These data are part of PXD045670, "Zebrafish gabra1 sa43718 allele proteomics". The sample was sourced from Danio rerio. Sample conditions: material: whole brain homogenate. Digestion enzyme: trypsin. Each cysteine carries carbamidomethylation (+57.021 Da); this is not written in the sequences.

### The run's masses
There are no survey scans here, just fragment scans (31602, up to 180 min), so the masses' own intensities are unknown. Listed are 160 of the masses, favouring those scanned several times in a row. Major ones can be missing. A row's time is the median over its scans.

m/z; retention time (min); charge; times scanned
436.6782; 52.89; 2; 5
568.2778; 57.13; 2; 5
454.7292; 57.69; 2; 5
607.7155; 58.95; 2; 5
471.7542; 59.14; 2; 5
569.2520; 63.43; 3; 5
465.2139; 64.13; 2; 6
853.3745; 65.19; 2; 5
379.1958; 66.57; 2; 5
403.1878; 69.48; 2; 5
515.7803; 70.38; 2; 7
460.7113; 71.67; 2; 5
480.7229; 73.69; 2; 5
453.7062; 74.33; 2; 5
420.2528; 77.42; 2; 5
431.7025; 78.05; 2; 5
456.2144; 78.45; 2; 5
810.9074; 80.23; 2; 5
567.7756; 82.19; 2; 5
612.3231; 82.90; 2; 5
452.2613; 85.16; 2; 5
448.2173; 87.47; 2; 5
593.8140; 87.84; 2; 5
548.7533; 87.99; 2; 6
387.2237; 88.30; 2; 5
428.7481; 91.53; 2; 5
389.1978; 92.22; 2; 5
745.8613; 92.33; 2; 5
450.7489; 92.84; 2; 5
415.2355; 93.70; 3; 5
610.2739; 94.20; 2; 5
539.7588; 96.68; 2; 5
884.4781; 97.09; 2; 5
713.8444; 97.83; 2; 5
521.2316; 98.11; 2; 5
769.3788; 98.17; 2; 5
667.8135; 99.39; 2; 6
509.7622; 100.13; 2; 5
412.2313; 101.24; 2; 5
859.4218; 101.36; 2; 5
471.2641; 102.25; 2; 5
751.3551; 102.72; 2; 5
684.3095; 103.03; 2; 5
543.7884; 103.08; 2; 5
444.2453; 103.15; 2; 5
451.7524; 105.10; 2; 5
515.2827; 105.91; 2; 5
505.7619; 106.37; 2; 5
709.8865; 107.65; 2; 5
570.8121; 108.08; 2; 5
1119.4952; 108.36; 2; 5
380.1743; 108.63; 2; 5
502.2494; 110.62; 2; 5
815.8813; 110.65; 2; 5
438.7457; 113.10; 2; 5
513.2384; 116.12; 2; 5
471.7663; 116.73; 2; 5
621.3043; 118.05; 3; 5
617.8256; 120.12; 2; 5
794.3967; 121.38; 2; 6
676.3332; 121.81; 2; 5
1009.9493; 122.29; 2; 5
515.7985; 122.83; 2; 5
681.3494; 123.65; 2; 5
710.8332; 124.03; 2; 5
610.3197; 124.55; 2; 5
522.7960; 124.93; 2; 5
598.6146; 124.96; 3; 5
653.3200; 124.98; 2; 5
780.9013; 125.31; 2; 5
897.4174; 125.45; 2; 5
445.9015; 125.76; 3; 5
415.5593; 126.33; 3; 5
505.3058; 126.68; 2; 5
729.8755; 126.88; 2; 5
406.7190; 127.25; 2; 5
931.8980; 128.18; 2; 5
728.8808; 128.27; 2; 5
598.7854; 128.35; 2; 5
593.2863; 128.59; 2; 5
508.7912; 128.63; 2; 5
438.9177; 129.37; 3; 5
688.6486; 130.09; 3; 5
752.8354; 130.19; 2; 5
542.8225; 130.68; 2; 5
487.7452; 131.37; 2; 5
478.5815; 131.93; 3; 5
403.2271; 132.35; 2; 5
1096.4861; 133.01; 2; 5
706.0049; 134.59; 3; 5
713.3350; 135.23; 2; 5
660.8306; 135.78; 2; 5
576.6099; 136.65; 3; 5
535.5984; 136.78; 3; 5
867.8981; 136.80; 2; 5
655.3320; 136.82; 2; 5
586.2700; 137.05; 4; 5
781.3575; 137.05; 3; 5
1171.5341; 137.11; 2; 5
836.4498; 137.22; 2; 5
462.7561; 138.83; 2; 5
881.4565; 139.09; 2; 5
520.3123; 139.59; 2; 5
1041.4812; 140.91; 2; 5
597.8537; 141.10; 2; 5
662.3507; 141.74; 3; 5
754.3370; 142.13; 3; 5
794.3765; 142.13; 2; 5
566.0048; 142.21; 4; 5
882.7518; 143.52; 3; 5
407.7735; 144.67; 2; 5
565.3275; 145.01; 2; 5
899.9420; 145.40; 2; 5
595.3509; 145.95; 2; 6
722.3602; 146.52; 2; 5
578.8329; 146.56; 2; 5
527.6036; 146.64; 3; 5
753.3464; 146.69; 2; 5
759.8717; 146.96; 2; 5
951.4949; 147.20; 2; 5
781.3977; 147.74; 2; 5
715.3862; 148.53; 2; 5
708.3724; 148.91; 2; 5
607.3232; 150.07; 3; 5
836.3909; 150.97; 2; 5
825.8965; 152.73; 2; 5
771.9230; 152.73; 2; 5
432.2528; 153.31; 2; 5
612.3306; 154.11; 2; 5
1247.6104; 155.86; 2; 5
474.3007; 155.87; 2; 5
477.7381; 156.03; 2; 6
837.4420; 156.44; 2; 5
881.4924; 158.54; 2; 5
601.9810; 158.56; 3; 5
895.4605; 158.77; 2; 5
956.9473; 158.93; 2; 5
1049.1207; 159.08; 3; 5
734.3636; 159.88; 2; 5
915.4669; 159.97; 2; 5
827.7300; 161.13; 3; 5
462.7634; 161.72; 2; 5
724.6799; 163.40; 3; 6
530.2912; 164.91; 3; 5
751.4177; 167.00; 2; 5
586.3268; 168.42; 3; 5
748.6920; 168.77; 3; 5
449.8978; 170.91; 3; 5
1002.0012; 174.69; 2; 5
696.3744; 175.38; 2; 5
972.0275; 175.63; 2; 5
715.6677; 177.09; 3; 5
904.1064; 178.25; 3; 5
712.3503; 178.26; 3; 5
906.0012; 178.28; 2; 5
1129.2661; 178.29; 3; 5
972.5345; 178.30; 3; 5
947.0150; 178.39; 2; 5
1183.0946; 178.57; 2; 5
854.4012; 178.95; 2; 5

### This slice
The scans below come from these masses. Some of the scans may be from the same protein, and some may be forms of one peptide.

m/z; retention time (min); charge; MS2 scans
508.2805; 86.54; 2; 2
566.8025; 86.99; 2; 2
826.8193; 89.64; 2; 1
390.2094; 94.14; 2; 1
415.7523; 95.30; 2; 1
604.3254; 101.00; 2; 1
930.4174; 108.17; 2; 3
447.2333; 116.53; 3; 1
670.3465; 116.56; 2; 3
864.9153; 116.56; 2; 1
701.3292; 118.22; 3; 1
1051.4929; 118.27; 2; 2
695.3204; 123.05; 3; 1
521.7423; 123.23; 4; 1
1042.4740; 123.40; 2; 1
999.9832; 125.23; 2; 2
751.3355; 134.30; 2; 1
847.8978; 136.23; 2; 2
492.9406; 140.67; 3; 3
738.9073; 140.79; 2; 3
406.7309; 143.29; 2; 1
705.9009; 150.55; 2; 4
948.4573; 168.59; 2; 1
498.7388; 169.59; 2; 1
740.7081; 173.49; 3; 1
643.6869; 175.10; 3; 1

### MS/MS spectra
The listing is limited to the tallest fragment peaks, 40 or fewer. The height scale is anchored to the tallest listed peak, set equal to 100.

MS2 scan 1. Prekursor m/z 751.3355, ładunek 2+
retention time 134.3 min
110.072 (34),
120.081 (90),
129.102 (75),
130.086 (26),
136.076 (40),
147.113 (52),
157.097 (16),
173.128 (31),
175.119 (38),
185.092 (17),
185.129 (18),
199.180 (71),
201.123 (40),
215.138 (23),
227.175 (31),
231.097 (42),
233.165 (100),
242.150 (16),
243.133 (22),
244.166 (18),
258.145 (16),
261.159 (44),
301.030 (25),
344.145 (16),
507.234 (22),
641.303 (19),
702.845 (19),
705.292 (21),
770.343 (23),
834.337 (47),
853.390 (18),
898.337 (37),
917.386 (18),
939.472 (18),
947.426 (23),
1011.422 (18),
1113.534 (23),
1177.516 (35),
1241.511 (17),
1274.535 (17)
Peak assignments: a2 (233.17); immonium F (120.08); y8-CH4SO (834.34); b2 (261.16); y1 (175.12); y8 (898.34); y11-CH4SO (1177.52); y9-CH4SO (947.43); y5 (507.23); y7-CH4SO (705.29); y9 (1011.42); y11 (1241.51)
ID: FITEIEDM(ox)GGM(ox)AR
Confidence: highly likely, 90%
Protein: Methylmalonyl-CoA mutase, mitochondrial (mmut, A5D6S3)

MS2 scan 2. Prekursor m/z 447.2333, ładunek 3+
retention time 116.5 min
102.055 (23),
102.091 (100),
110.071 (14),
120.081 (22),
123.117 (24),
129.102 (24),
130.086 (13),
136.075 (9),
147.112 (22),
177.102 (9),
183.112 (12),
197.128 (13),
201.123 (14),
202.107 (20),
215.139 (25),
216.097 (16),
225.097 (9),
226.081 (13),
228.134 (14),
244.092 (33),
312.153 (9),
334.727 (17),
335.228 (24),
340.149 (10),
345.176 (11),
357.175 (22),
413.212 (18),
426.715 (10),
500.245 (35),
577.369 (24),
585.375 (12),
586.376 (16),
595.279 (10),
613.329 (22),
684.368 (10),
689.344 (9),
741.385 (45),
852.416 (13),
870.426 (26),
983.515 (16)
Peak assignments: y7 (741.39); y4 (500.25); y8 (870.43); y1-H2O (129.10); immonium E (102.06); y1 (147.11); b3 (357.18); y5 (613.33); y3 (413.21); y9 (983.52); immonium H (110.07); b2 (228.13); y1-NH3 (130.09); y8-H2O (852.42); b3-NH3 (340.15); y6 (684.37); y8-H2O++ (426.72)
ID: INELEGALSHEK
Confidence: almost certain, 99%
Protein: Lamin-B1 isoform X1 (lmnb1, A0AC58GIK1)

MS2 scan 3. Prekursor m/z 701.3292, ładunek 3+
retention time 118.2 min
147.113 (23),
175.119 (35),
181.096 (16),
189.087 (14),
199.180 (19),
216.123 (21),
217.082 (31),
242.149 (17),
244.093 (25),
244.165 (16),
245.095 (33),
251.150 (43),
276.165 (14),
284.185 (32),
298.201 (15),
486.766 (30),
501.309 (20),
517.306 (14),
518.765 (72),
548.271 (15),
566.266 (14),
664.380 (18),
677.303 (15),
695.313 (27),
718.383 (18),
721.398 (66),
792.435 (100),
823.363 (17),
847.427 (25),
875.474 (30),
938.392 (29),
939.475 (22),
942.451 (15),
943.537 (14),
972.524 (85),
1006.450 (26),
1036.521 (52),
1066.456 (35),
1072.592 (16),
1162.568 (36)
Peak assignments: y7 (792.44); y9-CH4SO (972.52); y9++ (518.77); y6 (721.40); y9 (1036.52); b2 (251.15); y1 (175.12); b9 (1066.46); PM(ox) internal (245.10); SE internal (217.08); y9-CH4SO++ (486.77); y8-CH4SO (875.47); b8 (938.39); b6 (695.31); QD internal (244.09); y8 (939.48); y5 (664.38); b7 (823.36); QL internal (242.15); b6-H2O (677.30); y4 (517.31); y2 (276.17); b5 (566.27); SE-CO internal (189.09)
ID: LHNNSEQDQPM(ox)AGFQLTR
Confidence: almost certain, 99%
Protein: Lamin-B1 isoform X1 (lmnb1, A0AC58GIK1)

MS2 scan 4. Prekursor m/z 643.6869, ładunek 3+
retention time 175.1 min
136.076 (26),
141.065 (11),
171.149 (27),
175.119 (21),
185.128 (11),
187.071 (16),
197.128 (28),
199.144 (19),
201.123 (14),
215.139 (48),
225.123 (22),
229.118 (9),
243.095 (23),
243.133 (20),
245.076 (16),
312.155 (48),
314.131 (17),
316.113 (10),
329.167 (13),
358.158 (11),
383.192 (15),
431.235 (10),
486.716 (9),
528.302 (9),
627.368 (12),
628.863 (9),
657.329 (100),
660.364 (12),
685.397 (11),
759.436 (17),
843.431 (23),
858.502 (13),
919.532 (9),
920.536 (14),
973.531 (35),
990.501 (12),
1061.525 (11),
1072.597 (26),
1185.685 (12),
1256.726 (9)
Peak assignments: y6 (657.33); a2 (171.15); y8 (843.43); y1 (175.12); b2 (199.14); y6++ (329.17); y9 (990.50); b6 (627.37); y4 (431.24); b5 (528.30)
ID: VVLSEVIQAFSVPENAAR
Confidence: almost certain, 99%
Protein: Protein C10 (si:dkey-29f10.1, Q6TH01)
Probable second peptide in the scan: ELADELALVDVVEDRLK, charge 3, m/z 643.02; its peaks: b2 (243.13); y5 (660.36); y6 (759.44); y7 (858.50); y8 (973.53); y9 (1072.60); y10 (1185.69); y11 (1256.73)

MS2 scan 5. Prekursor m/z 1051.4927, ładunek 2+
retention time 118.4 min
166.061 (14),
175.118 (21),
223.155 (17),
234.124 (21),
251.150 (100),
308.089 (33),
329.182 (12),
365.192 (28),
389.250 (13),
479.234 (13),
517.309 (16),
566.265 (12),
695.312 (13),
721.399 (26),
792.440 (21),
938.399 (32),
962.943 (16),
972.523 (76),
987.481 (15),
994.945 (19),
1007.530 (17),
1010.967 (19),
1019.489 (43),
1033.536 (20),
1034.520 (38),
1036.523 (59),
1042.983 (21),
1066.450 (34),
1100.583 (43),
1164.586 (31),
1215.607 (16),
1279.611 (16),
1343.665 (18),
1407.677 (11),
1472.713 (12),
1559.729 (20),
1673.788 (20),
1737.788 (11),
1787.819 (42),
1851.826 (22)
Same neutral mass as scan 3, in a different charge state and at about the same time. The peaks in common include that scan's b6, b8, b9, y1, y4, y6, y7 and y9.
Peak assignments: b2 (251.15); y9-CH4SO (972.52); y9 (1036.52); y10-CH4SO (1100.58); y9-NH3 (1019.49); y16-CH4SO (1787.82); b9 (1066.45); b8 (938.40); y10 (1164.59); b3 (365.19); y6 (721.40); y16 (1851.83); y7 (792.44); y1 (175.12); prec-NH3++ (1042.98); y15-CH4SO (1673.79); y17++ (994.95); y12-CH4SO (1343.67); a2 (223.16); y11-CH4SO (1215.61); y4 (517.31); y11 (1279.61); y17-CH4SO++ (962.94); b4 (479.23); y3 (389.25); b6 (695.31); y13-CH4SO (1472.71); b5 (566.27); y12 (1407.68); y15 (1737.79)
ID: LHNNSEQDQPM(ox)AGFQLTR
Confidence: almost certain, 99%
Protein: Lamin-B1 isoform X1 (lmnb1, A0AC58GIK1)

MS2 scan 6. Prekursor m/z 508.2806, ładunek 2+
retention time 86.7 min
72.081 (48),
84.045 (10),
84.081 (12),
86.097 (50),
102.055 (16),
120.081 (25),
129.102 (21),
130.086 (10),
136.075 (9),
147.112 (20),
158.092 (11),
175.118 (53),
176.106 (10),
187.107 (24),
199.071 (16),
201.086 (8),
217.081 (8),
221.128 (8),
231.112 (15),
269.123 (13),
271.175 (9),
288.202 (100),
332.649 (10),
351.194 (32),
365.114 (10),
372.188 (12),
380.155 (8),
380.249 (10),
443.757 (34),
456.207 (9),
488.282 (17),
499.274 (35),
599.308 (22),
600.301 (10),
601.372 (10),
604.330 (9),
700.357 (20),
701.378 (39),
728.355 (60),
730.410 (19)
Peak assignments: y2 (288.20); b6 (728.36); y1 (175.12); immonium L/I (86.10); prec-H2O++ (499.27); y7++ (443.76); b5 (599.31); a6 (700.36); y6 (730.41); y4 (488.28); a1 (102.06); b2-NH3 (269.12); y1-NH3 (158.09); immonium E-H2O (84.05); y2-NH3 (271.18); AE internal (201.09)
ID: EREIAEIR
Confidence: about even, 60%
Next best: EREIAELR [about even, 40%]
Protein: Lamin-B1 isoform X1 (lmnb1, A0AC58GIK1)

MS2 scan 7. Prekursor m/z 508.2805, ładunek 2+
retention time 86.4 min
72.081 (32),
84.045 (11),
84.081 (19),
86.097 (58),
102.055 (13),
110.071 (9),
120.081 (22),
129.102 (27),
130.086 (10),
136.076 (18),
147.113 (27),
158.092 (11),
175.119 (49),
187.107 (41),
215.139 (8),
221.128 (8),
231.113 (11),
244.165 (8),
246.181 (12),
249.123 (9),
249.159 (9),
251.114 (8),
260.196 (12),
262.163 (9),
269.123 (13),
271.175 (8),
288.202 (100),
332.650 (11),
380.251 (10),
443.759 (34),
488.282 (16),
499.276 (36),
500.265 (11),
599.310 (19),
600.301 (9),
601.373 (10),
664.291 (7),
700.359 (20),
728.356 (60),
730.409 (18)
Peak assignments: y2 (288.20); b6 (728.36); immonium L/I (86.10); y1 (175.12); prec-H2O++ (499.28); y7++ (443.76); a6 (700.36); b5 (599.31); y6 (730.41); y4 (488.28); a1 (102.06); b2-NH3 (269.12); immonium E-H2O (84.05); y1-NH3 (158.09); y2-NH3 (271.18)
ID: EREIAEIR
Confidence: about even, 60%
Next best: EREIAELR [about even, 40%]
Protein: Lamin-B1 isoform X1 (lmnb1, A0AC58GIK1)

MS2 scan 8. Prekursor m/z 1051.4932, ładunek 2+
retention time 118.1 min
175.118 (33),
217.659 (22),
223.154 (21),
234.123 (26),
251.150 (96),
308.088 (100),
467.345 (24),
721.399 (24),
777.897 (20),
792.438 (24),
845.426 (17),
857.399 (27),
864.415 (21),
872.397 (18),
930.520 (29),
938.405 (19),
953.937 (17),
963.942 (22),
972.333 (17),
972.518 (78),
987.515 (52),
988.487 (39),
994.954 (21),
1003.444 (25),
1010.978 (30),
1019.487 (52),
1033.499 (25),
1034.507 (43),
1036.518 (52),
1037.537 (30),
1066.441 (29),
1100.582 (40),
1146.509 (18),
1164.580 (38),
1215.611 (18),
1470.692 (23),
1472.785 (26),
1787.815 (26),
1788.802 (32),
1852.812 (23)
Same precursor as scan 5 and at about the same time. Recurring here: that scan's b8, b9, y1, y6, y7, y9, y10 and y17++.
Peak assignments: b2 (251.15); y9-NH3 (1019.49); y9 (1036.52); y10-CH4SO (1100.58); y10 (1164.58); y1 (175.12); b9 (1066.44); y7 (792.44); y6 (721.40); a2 (223.15); y17++ (994.95); b8 (938.41); y11-CH4SO (1215.61)
ID: LHNNSEQDQPM(ox)AGFQLTR
Confidence: highly likely, 90%
Protein: Lamin-B1 isoform X1 (lmnb1, A0AC58GIK1)

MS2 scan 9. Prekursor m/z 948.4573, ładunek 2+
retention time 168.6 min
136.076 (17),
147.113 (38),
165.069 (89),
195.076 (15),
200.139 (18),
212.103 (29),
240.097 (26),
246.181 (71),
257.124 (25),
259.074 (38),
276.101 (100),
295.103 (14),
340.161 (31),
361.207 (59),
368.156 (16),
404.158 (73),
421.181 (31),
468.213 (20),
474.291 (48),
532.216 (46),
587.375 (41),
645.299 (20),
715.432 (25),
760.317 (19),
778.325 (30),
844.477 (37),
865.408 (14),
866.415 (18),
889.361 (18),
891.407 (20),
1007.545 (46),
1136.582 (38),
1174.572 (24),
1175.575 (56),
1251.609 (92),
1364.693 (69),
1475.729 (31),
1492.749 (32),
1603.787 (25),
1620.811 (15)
Peak assignments: b2 (276.10); y10 (1251.61); b3 (404.16); y2 (246.18); y11 (1364.69); y3 (361.21); y4 (474.29); b4 (532.22); y8 (1007.55); y5 (587.38); b2-NH3 (259.07); y9 (1136.58); y1 (147.11); y7 (844.48); y12 (1492.75); y12-NH3 (1475.73); b3-CH4SO (340.16); b2-CH4SO (212.10); QQ internal (257.12); y13-NH3 (1603.79); y6 (715.43); b5 (645.30); y14-NH3++ (866.42); immonium Y (136.08); y13 (1620.81)
ID: M(ox)QQQLDEYEQLLDVK
Confidence: almost certain, 99%
Protein: Lamin-B1 isoform X1 (lmnb1, A0AC58GIK1)

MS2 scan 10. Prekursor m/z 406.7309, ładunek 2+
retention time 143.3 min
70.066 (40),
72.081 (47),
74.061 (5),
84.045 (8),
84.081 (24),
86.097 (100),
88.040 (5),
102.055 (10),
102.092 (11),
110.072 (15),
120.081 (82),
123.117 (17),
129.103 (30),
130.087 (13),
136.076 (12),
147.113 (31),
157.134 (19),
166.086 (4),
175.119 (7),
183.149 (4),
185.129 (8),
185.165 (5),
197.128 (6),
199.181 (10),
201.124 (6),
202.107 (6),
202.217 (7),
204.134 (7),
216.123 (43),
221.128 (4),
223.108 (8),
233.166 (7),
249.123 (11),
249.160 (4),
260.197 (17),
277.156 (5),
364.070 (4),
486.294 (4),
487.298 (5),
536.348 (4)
Peak assignments: none made
ID: unknown

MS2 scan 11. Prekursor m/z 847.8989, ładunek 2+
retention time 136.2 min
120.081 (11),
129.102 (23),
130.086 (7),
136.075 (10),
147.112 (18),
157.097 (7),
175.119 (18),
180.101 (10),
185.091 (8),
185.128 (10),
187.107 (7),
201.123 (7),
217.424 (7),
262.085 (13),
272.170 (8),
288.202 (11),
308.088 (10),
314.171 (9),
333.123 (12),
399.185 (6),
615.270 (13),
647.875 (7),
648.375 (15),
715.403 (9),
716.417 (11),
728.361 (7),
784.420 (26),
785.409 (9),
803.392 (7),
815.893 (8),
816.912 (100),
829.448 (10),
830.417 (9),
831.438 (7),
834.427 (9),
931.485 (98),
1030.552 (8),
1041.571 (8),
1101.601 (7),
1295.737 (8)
Peak assignments: y9 (931.49); y1-H2O (129.10); y1 (147.11); b2 (262.09); b3 (333.12); immonium Y (136.08); y8 (834.43); y10 (1030.55); prec-CH4SO++ (815.89); y2-NH3 (187.11); y1-NH3 (130.09)
ID: TCANM(ox)AVPPAYADLGK
Confidence: highly likely, 90%
Protein: Non-selective voltage-gated ion channel VDAC3 (vdac3, A0A8M2BEA1)

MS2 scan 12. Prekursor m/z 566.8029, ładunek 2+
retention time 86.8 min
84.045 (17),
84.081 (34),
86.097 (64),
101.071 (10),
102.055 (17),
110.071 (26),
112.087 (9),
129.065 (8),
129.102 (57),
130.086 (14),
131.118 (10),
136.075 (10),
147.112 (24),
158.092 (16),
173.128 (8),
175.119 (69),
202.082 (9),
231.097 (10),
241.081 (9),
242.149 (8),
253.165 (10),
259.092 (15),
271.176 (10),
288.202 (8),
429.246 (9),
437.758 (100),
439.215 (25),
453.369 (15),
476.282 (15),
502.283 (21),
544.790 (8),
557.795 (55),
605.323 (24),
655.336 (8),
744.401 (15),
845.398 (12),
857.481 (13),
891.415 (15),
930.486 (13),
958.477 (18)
Peak assignments: y7++ (437.76); y1 (175.12); immonium L/I (86.10); prec-H2O++ (557.80); y5 (605.32); y8++ (502.28); b8 (958.48); a1 (102.06); immonium E-H2O (84.05); y1-NH3 (158.09); b2 (259.09); y4 (476.28); y6-NH3 (744.40); a8 (930.49); y7-NH3 (857.48); b7 (845.40); a2 (231.10); y2-NH3 (271.18); y7-NH3++ (429.25); immonium R-NH3 (112.09); b2-H2O (241.08); y2 (288.20)
ID: EELRESTLR
Confidence: almost certain, 99%
Protein: Lamin-B1 isoform X1 (lmnb1, A0AC58GIK1)

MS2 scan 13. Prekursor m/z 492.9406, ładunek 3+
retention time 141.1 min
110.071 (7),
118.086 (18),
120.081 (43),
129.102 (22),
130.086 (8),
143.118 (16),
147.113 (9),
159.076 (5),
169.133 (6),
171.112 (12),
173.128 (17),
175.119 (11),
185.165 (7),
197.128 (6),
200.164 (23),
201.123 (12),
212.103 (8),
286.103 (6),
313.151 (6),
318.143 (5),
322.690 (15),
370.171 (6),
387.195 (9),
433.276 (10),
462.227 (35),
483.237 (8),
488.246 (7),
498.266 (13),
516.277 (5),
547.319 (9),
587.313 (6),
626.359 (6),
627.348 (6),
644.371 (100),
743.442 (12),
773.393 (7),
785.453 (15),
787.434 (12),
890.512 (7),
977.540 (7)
Peak assignments: y6 (644.37); immonium F (120.08); y1-H2O (129.10); a2 (143.12); y6++ (322.69); PNTGK internal (498.27); y7 (743.44); b2 (171.11); y4 (433.28); y1 (147.11); y5 (547.32); PN internal (212.10); y1-NH3 (130.09); y8 (890.51); y9 (977.54); y6-H2O (626.36); y6-NH3 (627.35); VP internal (197.13); PNT internal (313.15); PNTG internal (370.17); VP-CO internal (169.13); TG internal (159.08)
ID: LGLDTSFVPNTGKK
Confidence: more likely than not, 65%
Next best: VALDTSFVPNTGKK [less likely, 30%]
Protein: Non-selective voltage-gated ion channel VDAC3 (vdac3, A0A8M2BEA1), if the peptide is right

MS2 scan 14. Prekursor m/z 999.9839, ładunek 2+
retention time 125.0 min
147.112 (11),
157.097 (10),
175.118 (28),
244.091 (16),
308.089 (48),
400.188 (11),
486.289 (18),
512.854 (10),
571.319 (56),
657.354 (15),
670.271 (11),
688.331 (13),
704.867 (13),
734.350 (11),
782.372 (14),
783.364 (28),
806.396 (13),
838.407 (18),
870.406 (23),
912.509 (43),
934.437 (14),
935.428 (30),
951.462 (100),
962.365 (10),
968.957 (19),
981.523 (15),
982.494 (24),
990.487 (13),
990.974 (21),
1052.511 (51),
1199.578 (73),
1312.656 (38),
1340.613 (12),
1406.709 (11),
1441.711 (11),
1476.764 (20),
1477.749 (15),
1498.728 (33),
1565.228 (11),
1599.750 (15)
Peak assignments: y8 (951.46); y10 (1199.58); y9 (1052.51); y11 (1312.66); y13 (1498.73); y6 (783.36); y1 (175.12); prec-H2O++ (990.97); EN internal (244.09); y14 (1599.75); b8-H2O (782.37); y8-NH3 (934.44); y12 (1441.71); b7-NH3 (670.27); b4 (400.19); a2 (157.10)
ID: SPTNTGELFTPAHEENVR
Confidence: almost certain, 99%
Protein: Mapk-regulated corepressor-interacting protein 1 (mcrip1, Q0P4B9)

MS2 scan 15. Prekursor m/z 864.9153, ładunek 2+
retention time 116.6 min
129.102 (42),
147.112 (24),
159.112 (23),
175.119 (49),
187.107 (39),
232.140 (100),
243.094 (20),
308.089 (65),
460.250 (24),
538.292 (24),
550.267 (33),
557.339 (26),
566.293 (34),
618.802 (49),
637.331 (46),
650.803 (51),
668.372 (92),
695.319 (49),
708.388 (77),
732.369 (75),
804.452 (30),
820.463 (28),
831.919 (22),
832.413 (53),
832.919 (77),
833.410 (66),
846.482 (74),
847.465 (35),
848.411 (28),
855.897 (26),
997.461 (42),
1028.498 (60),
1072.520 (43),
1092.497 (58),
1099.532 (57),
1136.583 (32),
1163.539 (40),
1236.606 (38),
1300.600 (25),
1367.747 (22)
Peak assignments: y6-CH4SO (668.37); prec-CH4SO++ (832.92); y6 (732.37); y10-CH4SO (1028.50); y10 (1092.50); y11-CH4SO (1099.53); y12++ (650.80); y12-CH4SO++ (618.80); y1 (175.12); b6 (637.33); b10 (997.46); y11 (1163.54); b2 (187.11); b5 (566.29); prec-H2O++ (855.90); y12 (1300.60); a2 (159.11)
ID: SVLEHAGTSDPIEAM(ox)R
Confidence: highly likely, 90%
Protein: Hydroxyacylglutathione hydrolase, mitochondrial (hagh, Q6P963)

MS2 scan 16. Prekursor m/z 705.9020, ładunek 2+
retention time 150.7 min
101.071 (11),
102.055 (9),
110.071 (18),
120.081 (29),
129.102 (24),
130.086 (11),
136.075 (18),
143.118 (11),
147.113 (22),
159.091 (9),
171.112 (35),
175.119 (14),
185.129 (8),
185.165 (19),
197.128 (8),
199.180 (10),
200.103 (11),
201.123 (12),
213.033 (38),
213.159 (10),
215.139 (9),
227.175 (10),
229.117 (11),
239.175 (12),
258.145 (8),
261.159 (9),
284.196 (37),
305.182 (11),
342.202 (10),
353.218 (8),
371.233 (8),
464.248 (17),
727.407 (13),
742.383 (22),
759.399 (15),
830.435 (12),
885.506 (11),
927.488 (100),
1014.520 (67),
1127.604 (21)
Peak assignments: y9 (927.49); y10 (1014.52); b3 (284.20); b2 (171.11); y11 (1127.60); y9++ (464.25); y7 (759.40); y1 (175.12); y8 (830.44); LS internal (201.12); EV internal (229.12); a2 (143.12); LL-CO internal (199.18); LL internal (227.18); immonium E (102.06); AL internal (185.13)
ID: VALLSPAGEEVAVR
Confidence: almost certain, 99%
Protein: Lamin-B1 isoform X1 (lmnb1, A0AC58GIK1)

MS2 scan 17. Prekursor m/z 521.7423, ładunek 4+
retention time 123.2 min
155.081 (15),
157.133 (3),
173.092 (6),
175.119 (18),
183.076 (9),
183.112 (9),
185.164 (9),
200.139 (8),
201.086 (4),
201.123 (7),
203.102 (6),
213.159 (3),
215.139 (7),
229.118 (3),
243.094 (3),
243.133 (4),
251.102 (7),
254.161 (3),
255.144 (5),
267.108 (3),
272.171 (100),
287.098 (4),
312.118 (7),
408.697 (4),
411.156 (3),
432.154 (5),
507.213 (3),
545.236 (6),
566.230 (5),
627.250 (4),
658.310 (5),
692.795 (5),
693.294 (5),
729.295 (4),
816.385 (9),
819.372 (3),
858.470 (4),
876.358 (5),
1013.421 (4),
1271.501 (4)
Peak assignments: y2 (272.17); y1 (175.12); VI-CO internal (185.16); b2-H2O (183.08); EV-CO internal (201.12); b3-H2O (312.12); IE-CO internal (215.14); a2 (173.09); y2-NH3 (255.14); b2 (201.09); IE internal (243.13); y7-H2O (819.37); VI internal (213.16); EH internal (267.11); y2-H2O (254.16); EV internal (229.12)
ID: EAEVIEEHFYHQQGDPR
Confidence: about even, 60%
Next best: other [about even, 40%]
Protein: Lamin-B1 isoform X1 (lmnb1, A0AC58GIK1), if the peptide is right

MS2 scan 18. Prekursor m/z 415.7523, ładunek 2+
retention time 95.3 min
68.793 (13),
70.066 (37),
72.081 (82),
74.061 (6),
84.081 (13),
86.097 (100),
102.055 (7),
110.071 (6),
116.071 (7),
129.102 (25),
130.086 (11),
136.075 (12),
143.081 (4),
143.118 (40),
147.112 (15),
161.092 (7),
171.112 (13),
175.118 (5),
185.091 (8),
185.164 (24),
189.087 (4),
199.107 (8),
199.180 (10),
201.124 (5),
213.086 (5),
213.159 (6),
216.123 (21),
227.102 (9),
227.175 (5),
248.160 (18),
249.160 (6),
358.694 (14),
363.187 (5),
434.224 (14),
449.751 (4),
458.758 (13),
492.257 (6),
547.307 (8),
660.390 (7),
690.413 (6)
Peak assignments: immonium L/I (86.10); immonium V (72.08); a2 (143.12); y1-H2O (129.10); VI-CO internal (185.16); y2 (248.16); y1 (147.11); y4 (434.22); immonium K-NH3 (84.08); b2 (171.11); y1-NH3 (130.09); II-CO internal (199.18); y5 (547.31); y6 (660.39); VI internal (213.16); immonium T (74.06); y3 (363.19); II internal (227.18)
ID: AVIIADTK
Confidence: almost certain, 99%
Protein: Uncharacterized protein wu:fa03e10 (wu:fa03e10, A0A8M1QV24)

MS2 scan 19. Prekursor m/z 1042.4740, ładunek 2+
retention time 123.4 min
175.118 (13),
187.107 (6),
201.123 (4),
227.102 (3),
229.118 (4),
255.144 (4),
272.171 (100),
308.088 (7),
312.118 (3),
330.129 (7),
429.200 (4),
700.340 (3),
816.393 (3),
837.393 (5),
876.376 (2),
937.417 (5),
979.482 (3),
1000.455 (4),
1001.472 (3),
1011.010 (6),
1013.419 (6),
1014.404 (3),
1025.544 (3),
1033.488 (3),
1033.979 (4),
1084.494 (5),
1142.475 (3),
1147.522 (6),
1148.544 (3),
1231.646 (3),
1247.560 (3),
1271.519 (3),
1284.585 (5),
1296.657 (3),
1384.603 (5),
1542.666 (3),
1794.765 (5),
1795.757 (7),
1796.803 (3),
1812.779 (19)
Peak assignments: y2 (272.17); b15 (1812.78); y1 (175.12); b3 (330.13); b15-NH3 (1795.76); y9 (1147.52); b9 (1084.49); b15-H2O (1794.77); b11 (1384.60); y7 (837.39); y10 (1284.59); b8 (937.42); y8 (1000.46); EV internal (229.12); EV-CO internal (201.12); b4 (429.20); y2-NH3 (255.14); b10 (1247.56); y12 (1542.67); b3-H2O (312.12); y6 (700.34)
ID: EAEVIEEHFYHQQGDPR
Confidence: almost certain, 99%
Protein: Lamin-B1 isoform X1 (lmnb1, A0AC58GIK1)

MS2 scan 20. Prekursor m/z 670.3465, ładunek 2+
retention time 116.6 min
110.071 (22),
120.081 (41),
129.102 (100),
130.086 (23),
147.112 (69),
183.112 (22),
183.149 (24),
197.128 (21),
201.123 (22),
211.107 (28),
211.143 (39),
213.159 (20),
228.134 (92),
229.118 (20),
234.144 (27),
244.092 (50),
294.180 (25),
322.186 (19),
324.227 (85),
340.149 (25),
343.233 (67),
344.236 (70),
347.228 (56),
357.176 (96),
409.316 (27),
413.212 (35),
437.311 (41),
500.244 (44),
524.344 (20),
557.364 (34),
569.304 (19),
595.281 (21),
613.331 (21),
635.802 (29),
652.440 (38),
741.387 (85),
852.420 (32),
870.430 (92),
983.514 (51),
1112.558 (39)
Same neutral mass as scan 2, at another charge and at about the same time. The peaks in common include that scan's b3, y1, y3, y4, y5, y7, y8 and y9.
Peak assignments: y1-H2O (129.10); b3 (357.18); b2 (228.13); y8 (870.43); y7 (741.39); y1 (147.11); y9 (983.51); NE internal (244.09); y4 (500.24); y10 (1112.56); y3 (413.21); y8-H2O (852.42); b2-NH3 (211.11); b3-NH3 (340.15); y1-NH3 (130.09); LS-H2O internal (183.11); immonium H (110.07); LS internal (201.12); y5 (613.33)
ID: INELEGALSHEK
Confidence: almost certain, 99%
Protein: Lamin-B1 isoform X1 (lmnb1, A0AC58GIK1)

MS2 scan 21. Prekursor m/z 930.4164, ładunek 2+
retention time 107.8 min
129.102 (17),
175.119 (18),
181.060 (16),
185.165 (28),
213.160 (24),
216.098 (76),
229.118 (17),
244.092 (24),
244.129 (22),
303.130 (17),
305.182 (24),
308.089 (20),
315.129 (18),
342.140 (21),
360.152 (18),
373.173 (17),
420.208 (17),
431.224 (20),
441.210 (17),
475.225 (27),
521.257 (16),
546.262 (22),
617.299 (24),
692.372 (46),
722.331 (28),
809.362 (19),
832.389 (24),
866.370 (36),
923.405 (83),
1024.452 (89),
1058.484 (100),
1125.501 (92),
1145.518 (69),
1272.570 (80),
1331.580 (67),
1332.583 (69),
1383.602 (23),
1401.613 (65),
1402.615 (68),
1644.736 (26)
Peak assignments: y12 (1125.50); y11 (1024.45); y10 (923.41); y13 (1272.57); b2 (216.10); y14 (1401.61); y7 (722.33); y17 (1644.74); y3 (305.18); y14-H2O (1383.60); SGV internal (244.13); b4-H2O (342.14); y8 (809.36); b4 (360.15); SGVE internal (373.17); y1-H2O (129.10); y4 (420.21); b5-H2O (441.21); VE internal (229.12); b3 (303.13); y5 (521.26)
ID: SQSGVEFTTGGSSNTDTGK
Confidence: almost certain, 99%
Protein: Non-selective voltage-gated ion channel VDAC3 (vdac3, A0A8M2BEA1)
Probable second peptide in the scan: VLDQAGESPESQAAGNER, charge 2, m/z 929.43; its peaks: y1 (175.12); b2 (213.16); y4 (475.23); y5 (546.26); y6 (617.30); y8 (832.39); y10 (1058.48); y11 (1145.52); y13 (1331.58); y14 (1402.62)

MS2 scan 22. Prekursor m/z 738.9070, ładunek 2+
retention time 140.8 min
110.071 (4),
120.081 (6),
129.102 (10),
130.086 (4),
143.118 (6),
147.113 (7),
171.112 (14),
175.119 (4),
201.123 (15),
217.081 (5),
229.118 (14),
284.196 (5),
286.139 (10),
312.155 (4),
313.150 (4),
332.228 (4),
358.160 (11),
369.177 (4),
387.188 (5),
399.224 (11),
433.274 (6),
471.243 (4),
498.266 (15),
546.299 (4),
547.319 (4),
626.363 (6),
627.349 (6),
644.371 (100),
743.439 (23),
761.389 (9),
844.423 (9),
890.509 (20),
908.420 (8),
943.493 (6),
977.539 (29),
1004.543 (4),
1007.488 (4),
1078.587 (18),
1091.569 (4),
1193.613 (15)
Peak assignments: y6 (644.37); y9 (977.54); y7 (743.44); y8 (890.51); y10 (1078.59); y11 (1193.61); PNTGK internal (498.27); b2 (171.11); b4 (399.22); y1-H2O (129.10); GLD internal (286.14); y1 (147.11); a2 (143.12); immonium F (120.08); y6-NH3 (627.35); y6-H2O (626.36); y4 (433.27); GLDT internal (387.19); b3 (284.20); DT internal (217.08); PNT internal (313.15); y3 (332.23); y1-NH3 (130.09); y5 (547.32)
ID: LGLDTSFVPNTGKK
Confidence: about even, 60%
Next best: VALDTSFVPNTGKK [about even, 40%]
Protein: Non-selective voltage-gated ion channel VDAC3 (vdac3, A0A8M2BEA1), if the peptide is right
Probable second peptide in the scan: DIELVM(ox)SQANVSR, charge 2, m/z 739.37; its peaks: y1 (175.12); b2 (229.12); b3 (358.16); b4 (471.24); y5 (546.30); y7 (761.39); y8 (908.42); y9 (1007.49)

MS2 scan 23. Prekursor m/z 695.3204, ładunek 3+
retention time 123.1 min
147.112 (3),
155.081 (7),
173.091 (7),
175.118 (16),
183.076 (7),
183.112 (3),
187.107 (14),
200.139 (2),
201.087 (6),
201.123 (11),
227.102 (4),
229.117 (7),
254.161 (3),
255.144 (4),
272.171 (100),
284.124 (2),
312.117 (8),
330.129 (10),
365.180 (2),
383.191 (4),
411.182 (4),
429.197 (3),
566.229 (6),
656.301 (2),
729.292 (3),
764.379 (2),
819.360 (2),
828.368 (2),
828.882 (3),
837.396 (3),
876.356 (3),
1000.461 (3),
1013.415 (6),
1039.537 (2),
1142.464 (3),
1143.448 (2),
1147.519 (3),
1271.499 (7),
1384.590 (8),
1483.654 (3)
Same neutral mass as scan 19, in a different charge state and at about the same time. Shared peaks include that scan's b3, b4, y1, y2, y7, y8 and y9.
Peak assignments: y2 (272.17); y1 (175.12); EV-CO internal (201.12); b3 (330.13); b3-H2O (312.12); b2-H2O (183.08); a2 (173.09); EV internal (229.12); b2 (201.09); y2-NH3 (255.14); b4-H2O (411.18); y8 (1000.46); b4 (429.20); y9 (1147.52); y2-H2O (254.16); y7 (837.40); y13++ (828.37)
ID: EAEVIEEHFYHQQGDPR
Confidence: almost certain, 99%
Protein: Lamin-B1 isoform X1 (lmnb1, A0AC58GIK1)

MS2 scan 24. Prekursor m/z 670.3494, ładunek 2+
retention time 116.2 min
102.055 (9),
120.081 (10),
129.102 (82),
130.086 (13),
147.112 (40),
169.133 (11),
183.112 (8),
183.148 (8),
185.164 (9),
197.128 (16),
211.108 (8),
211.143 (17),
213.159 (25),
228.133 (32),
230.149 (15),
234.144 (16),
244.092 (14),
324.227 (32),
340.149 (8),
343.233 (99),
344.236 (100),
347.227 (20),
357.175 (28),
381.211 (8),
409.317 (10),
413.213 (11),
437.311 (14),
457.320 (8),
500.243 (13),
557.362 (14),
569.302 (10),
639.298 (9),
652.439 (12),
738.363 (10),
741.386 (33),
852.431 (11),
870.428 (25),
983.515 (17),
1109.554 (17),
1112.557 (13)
The same precursor as scan 20 and at about the same time. The peaks in common include that scan's b3, y1, y3, y4, y7, y8, y9 and y10.
Peak assignments: y1-H2O (129.10); y1 (147.11); y7 (741.39); b2 (228.13); b3 (357.18); y8 (870.43); y9 (983.52); y10 (1112.56); y1-NH3 (130.09); y4 (500.24); y3 (413.21); b6-NH3 (639.30); immonium E (102.06); b3-NH3 (340.15); b2-NH3 (211.11)
ID: INELEGALSHEK
Confidence: almost certain, 99%
Protein: Lamin-B1 isoform X1 (lmnb1, A0AC58GIK1)

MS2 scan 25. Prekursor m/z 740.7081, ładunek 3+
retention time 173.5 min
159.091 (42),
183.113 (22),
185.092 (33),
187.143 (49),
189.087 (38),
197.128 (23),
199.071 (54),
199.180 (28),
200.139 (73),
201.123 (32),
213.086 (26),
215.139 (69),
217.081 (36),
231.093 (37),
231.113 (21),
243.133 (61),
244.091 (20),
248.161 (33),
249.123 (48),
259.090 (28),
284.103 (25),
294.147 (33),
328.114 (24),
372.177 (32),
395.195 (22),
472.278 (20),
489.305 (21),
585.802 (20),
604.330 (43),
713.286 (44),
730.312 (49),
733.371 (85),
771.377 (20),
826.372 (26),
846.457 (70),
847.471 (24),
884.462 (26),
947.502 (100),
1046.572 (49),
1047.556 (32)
Peak assignments: y8 (947.50); y6 (733.37); y7 (846.46); y9 (1046.57); b6 (730.31); b6-NH3 (713.29); y5 (604.33); immonium W (159.09); y2 (248.16); b7-NH3 (826.37); b2-NH3 (284.10); y4 (489.31); y4-NH3 (472.28)
ID: WNTDNVLTTEVTLEDQLTK
Confidence: highly likely, 90%
Protein: Non-selective voltage-gated ion channel VDAC3 (vdac3, A0A8M2BEA1)

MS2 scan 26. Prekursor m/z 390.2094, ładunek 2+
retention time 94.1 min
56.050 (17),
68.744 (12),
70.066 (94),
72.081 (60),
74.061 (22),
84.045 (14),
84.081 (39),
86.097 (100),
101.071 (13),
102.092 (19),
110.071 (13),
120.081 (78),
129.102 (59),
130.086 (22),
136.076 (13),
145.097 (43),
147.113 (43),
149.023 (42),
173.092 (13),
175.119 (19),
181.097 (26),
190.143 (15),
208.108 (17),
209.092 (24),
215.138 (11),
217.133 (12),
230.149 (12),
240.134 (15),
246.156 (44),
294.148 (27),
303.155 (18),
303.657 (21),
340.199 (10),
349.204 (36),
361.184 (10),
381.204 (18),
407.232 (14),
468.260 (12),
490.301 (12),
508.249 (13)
Peak assignments: none made
ID: unassigned

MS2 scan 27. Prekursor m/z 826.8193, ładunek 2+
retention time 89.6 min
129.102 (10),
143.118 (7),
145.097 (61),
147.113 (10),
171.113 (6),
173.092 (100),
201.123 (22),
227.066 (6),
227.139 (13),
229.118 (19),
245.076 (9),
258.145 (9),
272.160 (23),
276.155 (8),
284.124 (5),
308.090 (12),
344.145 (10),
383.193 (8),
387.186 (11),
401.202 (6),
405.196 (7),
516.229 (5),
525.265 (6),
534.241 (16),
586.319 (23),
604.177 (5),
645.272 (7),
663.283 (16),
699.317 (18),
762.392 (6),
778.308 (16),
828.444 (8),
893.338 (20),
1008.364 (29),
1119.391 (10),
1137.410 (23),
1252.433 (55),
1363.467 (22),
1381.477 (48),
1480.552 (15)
Peak assignments: b2 (173.09); a2 (145.10); y10 (1252.43); y11 (1381.48); y8 (1008.36); y9 (1137.41); b3 (272.16); y11-H2O (1363.47); VE-CO internal (201.12); y7 (893.34); VE internal (229.12); y6 (778.31); y5 (663.28); y4 (534.24); y12 (1480.55); y3-H2O (387.19); y1-H2O (129.10); y1 (147.11); VED internal (344.15); b10 (1119.39); y2-H2O (258.15); ED internal (245.08); b4-H2O (383.19); y2 (276.16); AV-CO internal (143.12); y3 (405.20); b6 (645.27); AV internal (171.11); ED-H2O internal (227.07); b4 (401.20); b5 (516.23)
ID: TAVEDEDDDEEEEK
Confidence: almost certain, 99%
Protein: Lamin-B1 isoform X1 (lmnb1, A0AC58GIK1)

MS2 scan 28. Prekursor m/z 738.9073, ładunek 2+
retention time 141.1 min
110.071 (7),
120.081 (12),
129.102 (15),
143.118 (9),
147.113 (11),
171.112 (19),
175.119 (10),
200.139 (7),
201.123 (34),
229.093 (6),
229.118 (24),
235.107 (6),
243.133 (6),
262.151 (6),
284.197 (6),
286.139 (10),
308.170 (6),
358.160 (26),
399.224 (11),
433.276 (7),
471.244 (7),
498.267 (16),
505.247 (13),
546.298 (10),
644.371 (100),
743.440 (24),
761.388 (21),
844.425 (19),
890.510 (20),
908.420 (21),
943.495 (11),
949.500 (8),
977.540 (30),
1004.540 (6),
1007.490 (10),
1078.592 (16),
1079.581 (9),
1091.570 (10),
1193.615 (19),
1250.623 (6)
Peak assignments: y6 (644.37); y9 (977.54); y7 (743.44); y8 (890.51); y11 (1193.62); b2 (171.11); y10 (1078.59); PNTGK internal (498.27); y1-H2O (129.10); immonium F (120.08); b4 (399.22); y1 (147.11); GLD internal (286.14); a2 (143.12); y4 (433.28); b3 (284.20); SF internal (235.11)
ID: LGLDTSFVPNTGKK
Confidence: about even, 55%
Next best: VALDTSFVPNTGKK [about even, 45%]
Protein: Non-selective voltage-gated ion channel VDAC3 (vdac3, A0A8M2BEA1), if the peptide is right
Probable second peptide in the scan: DIELVM(ox)SQANVSR, charge 2, m/z 739.37; its peaks: y1 (175.12); b2 (229.12); y2 (262.15); b3 (358.16); b4 (471.24); y5 (546.30); y7 (761.39); y8 (908.42); y9 (1007.49)

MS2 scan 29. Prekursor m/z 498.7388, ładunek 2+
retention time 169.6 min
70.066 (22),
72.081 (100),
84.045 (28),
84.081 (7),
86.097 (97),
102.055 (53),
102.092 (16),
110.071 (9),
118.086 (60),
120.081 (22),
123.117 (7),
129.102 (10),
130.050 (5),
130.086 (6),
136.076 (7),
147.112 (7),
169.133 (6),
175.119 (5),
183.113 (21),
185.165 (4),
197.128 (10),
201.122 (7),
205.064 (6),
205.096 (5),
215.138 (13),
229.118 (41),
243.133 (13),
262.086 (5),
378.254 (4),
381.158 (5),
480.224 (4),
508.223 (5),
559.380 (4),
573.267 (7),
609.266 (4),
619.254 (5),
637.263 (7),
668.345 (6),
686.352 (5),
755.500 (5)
Peak assignments: immonium V (72.08); immonium L/I (86.10); y1 (118.09); immonium E (102.06); y2-H2O (229.12); immonium E-H2O (84.05); immonium F (120.08); EL internal (243.13); EL-CO internal (215.14); a2 (129.10); b6 (637.26); b6-CH4SO (573.27); GM(ox) internal (205.06); b7-CH4SO (686.35); b6-H2O (619.25); GM(ox)G internal (262.09); GF internal (205.10); b5 (508.22); a5 (480.22); a6 (609.27)
ID: VGM(ox)GFELEV
Confidence: highly likely, 90%
Protein: Non-selective voltage-gated ion channel VDAC3 (vdac3, A0A8M2BEA1)

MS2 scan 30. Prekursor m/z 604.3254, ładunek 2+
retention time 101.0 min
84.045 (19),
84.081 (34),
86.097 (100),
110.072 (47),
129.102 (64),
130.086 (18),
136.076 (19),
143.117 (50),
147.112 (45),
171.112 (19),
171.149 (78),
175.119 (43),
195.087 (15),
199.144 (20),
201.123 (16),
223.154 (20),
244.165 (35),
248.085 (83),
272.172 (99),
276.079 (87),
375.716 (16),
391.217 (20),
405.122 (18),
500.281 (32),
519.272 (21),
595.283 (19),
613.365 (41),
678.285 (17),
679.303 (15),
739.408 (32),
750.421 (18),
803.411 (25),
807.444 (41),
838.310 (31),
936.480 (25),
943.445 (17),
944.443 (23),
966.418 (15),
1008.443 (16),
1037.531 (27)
Peak assignments: immonium L/I (86.10); y2 (272.17); a2 (143.12); immonium H (110.07); y1 (175.12); b8 (807.44); y5 (613.37); a3 (244.17); y4 (500.28); y9 (1037.53); b9 (936.48); y9++ (519.27); immonium E-H2O (84.05); b6 (595.28); b2 (171.11); y6 (750.42); y6++ (375.72); GH internal (195.09)
ID: GITEGHIVEPR
Confidence: almost certain, 99%
Protein: Inosine triphosphate pyrophosphatase (itpa, A5WVX0)

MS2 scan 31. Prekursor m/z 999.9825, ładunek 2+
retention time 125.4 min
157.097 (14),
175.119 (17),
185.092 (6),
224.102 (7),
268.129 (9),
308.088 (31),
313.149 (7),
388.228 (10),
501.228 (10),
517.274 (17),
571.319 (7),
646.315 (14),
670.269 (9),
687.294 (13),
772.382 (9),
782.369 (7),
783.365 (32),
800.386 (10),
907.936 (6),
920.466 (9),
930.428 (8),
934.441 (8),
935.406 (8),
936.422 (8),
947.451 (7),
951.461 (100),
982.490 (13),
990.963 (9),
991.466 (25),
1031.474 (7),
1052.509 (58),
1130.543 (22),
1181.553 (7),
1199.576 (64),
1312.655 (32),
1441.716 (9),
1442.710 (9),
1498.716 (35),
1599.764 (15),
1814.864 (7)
Same precursor as scan 14 and at about the same time. Recurring here: that scan's y6, y8, y9, y10, y11, y12, y13 and y14.
Peak assignments: y8 (951.46); y10 (1199.58); y9 (1052.51); y13 (1498.72); y6 (783.37); y11 (1312.66); prec-NH3++ (991.47); y4 (517.27); y1 (175.12); y14 (1599.76); y5 (646.32); a2 (157.10); b7 (687.29); b8 (800.39); y3 (388.23); b5 (501.23); y12 M+1 (1442.71); b7-NH3 (670.27); prec-H2O++ (990.96); a8 (772.38); b3-H2O (268.13); y12 (1441.72); y8-NH3 (934.44); b9-NH3 (930.43); y10-H2O (1181.55); PTN internal (313.15); b10-NH3 (1031.47); b8-H2O (782.37); y16 (1814.86); b9 (947.45); b2 (185.09); y16++ (907.94)
ID: SPTNTGELFTPAHEENVR
Confidence: almost certain, 99%
Protein: Mapk-regulated corepressor-interacting protein 1 (mcrip1, Q0P4B9)

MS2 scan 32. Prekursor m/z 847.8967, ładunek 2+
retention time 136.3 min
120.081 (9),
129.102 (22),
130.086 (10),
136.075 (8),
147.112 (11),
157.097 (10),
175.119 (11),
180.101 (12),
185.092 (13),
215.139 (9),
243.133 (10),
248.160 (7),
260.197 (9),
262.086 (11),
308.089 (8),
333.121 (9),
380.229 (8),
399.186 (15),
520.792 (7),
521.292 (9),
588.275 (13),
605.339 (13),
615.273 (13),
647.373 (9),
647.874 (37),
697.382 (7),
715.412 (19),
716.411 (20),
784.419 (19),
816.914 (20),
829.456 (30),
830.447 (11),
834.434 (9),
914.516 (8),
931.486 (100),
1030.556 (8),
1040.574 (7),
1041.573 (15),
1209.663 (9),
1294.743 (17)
The same precursor as scan 11 and at about the same time. Recurring here: scan 11's b2, b3, y1, y8, y9 and y10.
Peak assignments: y9 (931.49); y1-H2O (129.10); PPAYAD internal (615.27); y1 (147.11); b2 (262.09); y1-NH3 (130.09); y8 (834.43); b3 (333.12); immonium Y (136.08); y10 (1030.56)
ID: TCANM(ox)AVPPAYADLGK
Confidence: highly likely, 90%
Protein: Non-selective voltage-gated ion channel VDAC3 (vdac3, A0A8M2BEA1)

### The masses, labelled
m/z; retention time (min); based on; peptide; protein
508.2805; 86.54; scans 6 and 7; EREIAEIR (I or L uncertain); lmnb1
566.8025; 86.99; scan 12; EELRESTLR; lmnb1
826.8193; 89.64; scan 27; TAVEDEDDDEEEEK; lmnb1
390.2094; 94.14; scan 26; unknown; -
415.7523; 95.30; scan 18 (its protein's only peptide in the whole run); AVIIADTK; wu:fa03e10 (rests on one peptide)
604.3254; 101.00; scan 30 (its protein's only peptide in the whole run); GITEGHIVEPR; itpa (rests on one peptide)
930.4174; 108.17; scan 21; SQSGVEFTTGGSSNTDTGK; vdac3
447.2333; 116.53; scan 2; INELEGALSHEK; lmnb1
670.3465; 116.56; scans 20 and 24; INELEGALSHEK; lmnb1
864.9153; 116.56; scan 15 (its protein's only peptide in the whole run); SVLEHAGTSDPIEAM(ox)R; hagh (rests on one peptide)
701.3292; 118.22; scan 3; LHNNSEQDQPM(ox)AGFQLTR; lmnb1
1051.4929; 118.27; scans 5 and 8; LHNNSEQDQPM(ox)AGFQLTR; lmnb1
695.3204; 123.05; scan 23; EAEVIEEHFYHQQGDPR; lmnb1
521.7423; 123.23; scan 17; EAEVIEEHFYHQQGDPR (uncertain); lmnb1, if the peptide is right
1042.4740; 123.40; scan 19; EAEVIEEHFYHQQGDPR; lmnb1
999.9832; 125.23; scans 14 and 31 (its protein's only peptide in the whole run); SPTNTGELFTPAHEENVR; mcrip1 (rests on one peptide)
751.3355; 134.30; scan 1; FITEIEDM(ox)GGM(ox)AR; mmut
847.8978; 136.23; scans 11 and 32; TCANM(ox)AVPPAYADLGK; vdac3
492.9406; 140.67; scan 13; LGLDTSFVPNTGKK (uncertain); vdac3, if the peptide is right
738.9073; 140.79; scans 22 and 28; LGLDTSFVPNTGKK (uncertain); vdac3, if the peptide is right
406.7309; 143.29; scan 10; unknown; -
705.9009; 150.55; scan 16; VALLSPAGEEVAVR; lmnb1
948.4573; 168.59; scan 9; M(ox)QQQLDEYEQLLDVK; lmnb1
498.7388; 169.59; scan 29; VGM(ox)GFELEV; vdac3
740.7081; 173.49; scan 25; WNTDNVLTTEVTLEDQLTK; vdac3
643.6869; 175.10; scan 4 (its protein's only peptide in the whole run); VVLSEVIQAFSVPENAAR; si:dkey-29f10.1 (rests on one peptide)

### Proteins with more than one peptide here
- Scans 2, 3, 5, 6, 7, 8, 9, 12, 16, 19, 20, 23, 24 and 27: 8 peptides of Lamin-B1 isoform X1 (lmnb1, A0AC58GIK1). These scans cover residues 292-300, 322-333, 344-351, 354-368, 457-474, 530-543 and 549-579 of its 588 residues. Scan 17 may belong here too.
- Scans 11, 21, 25, 29 and 32: 4 peptides of Non-selective voltage-gated ion channel VDAC3 (vdac3, A0A8M2BEA1). These scans cover residues 22-37, 60-78, 100-118 and 300-308 of its 308 residues. Scans 13, 22 and 28 may belong here too.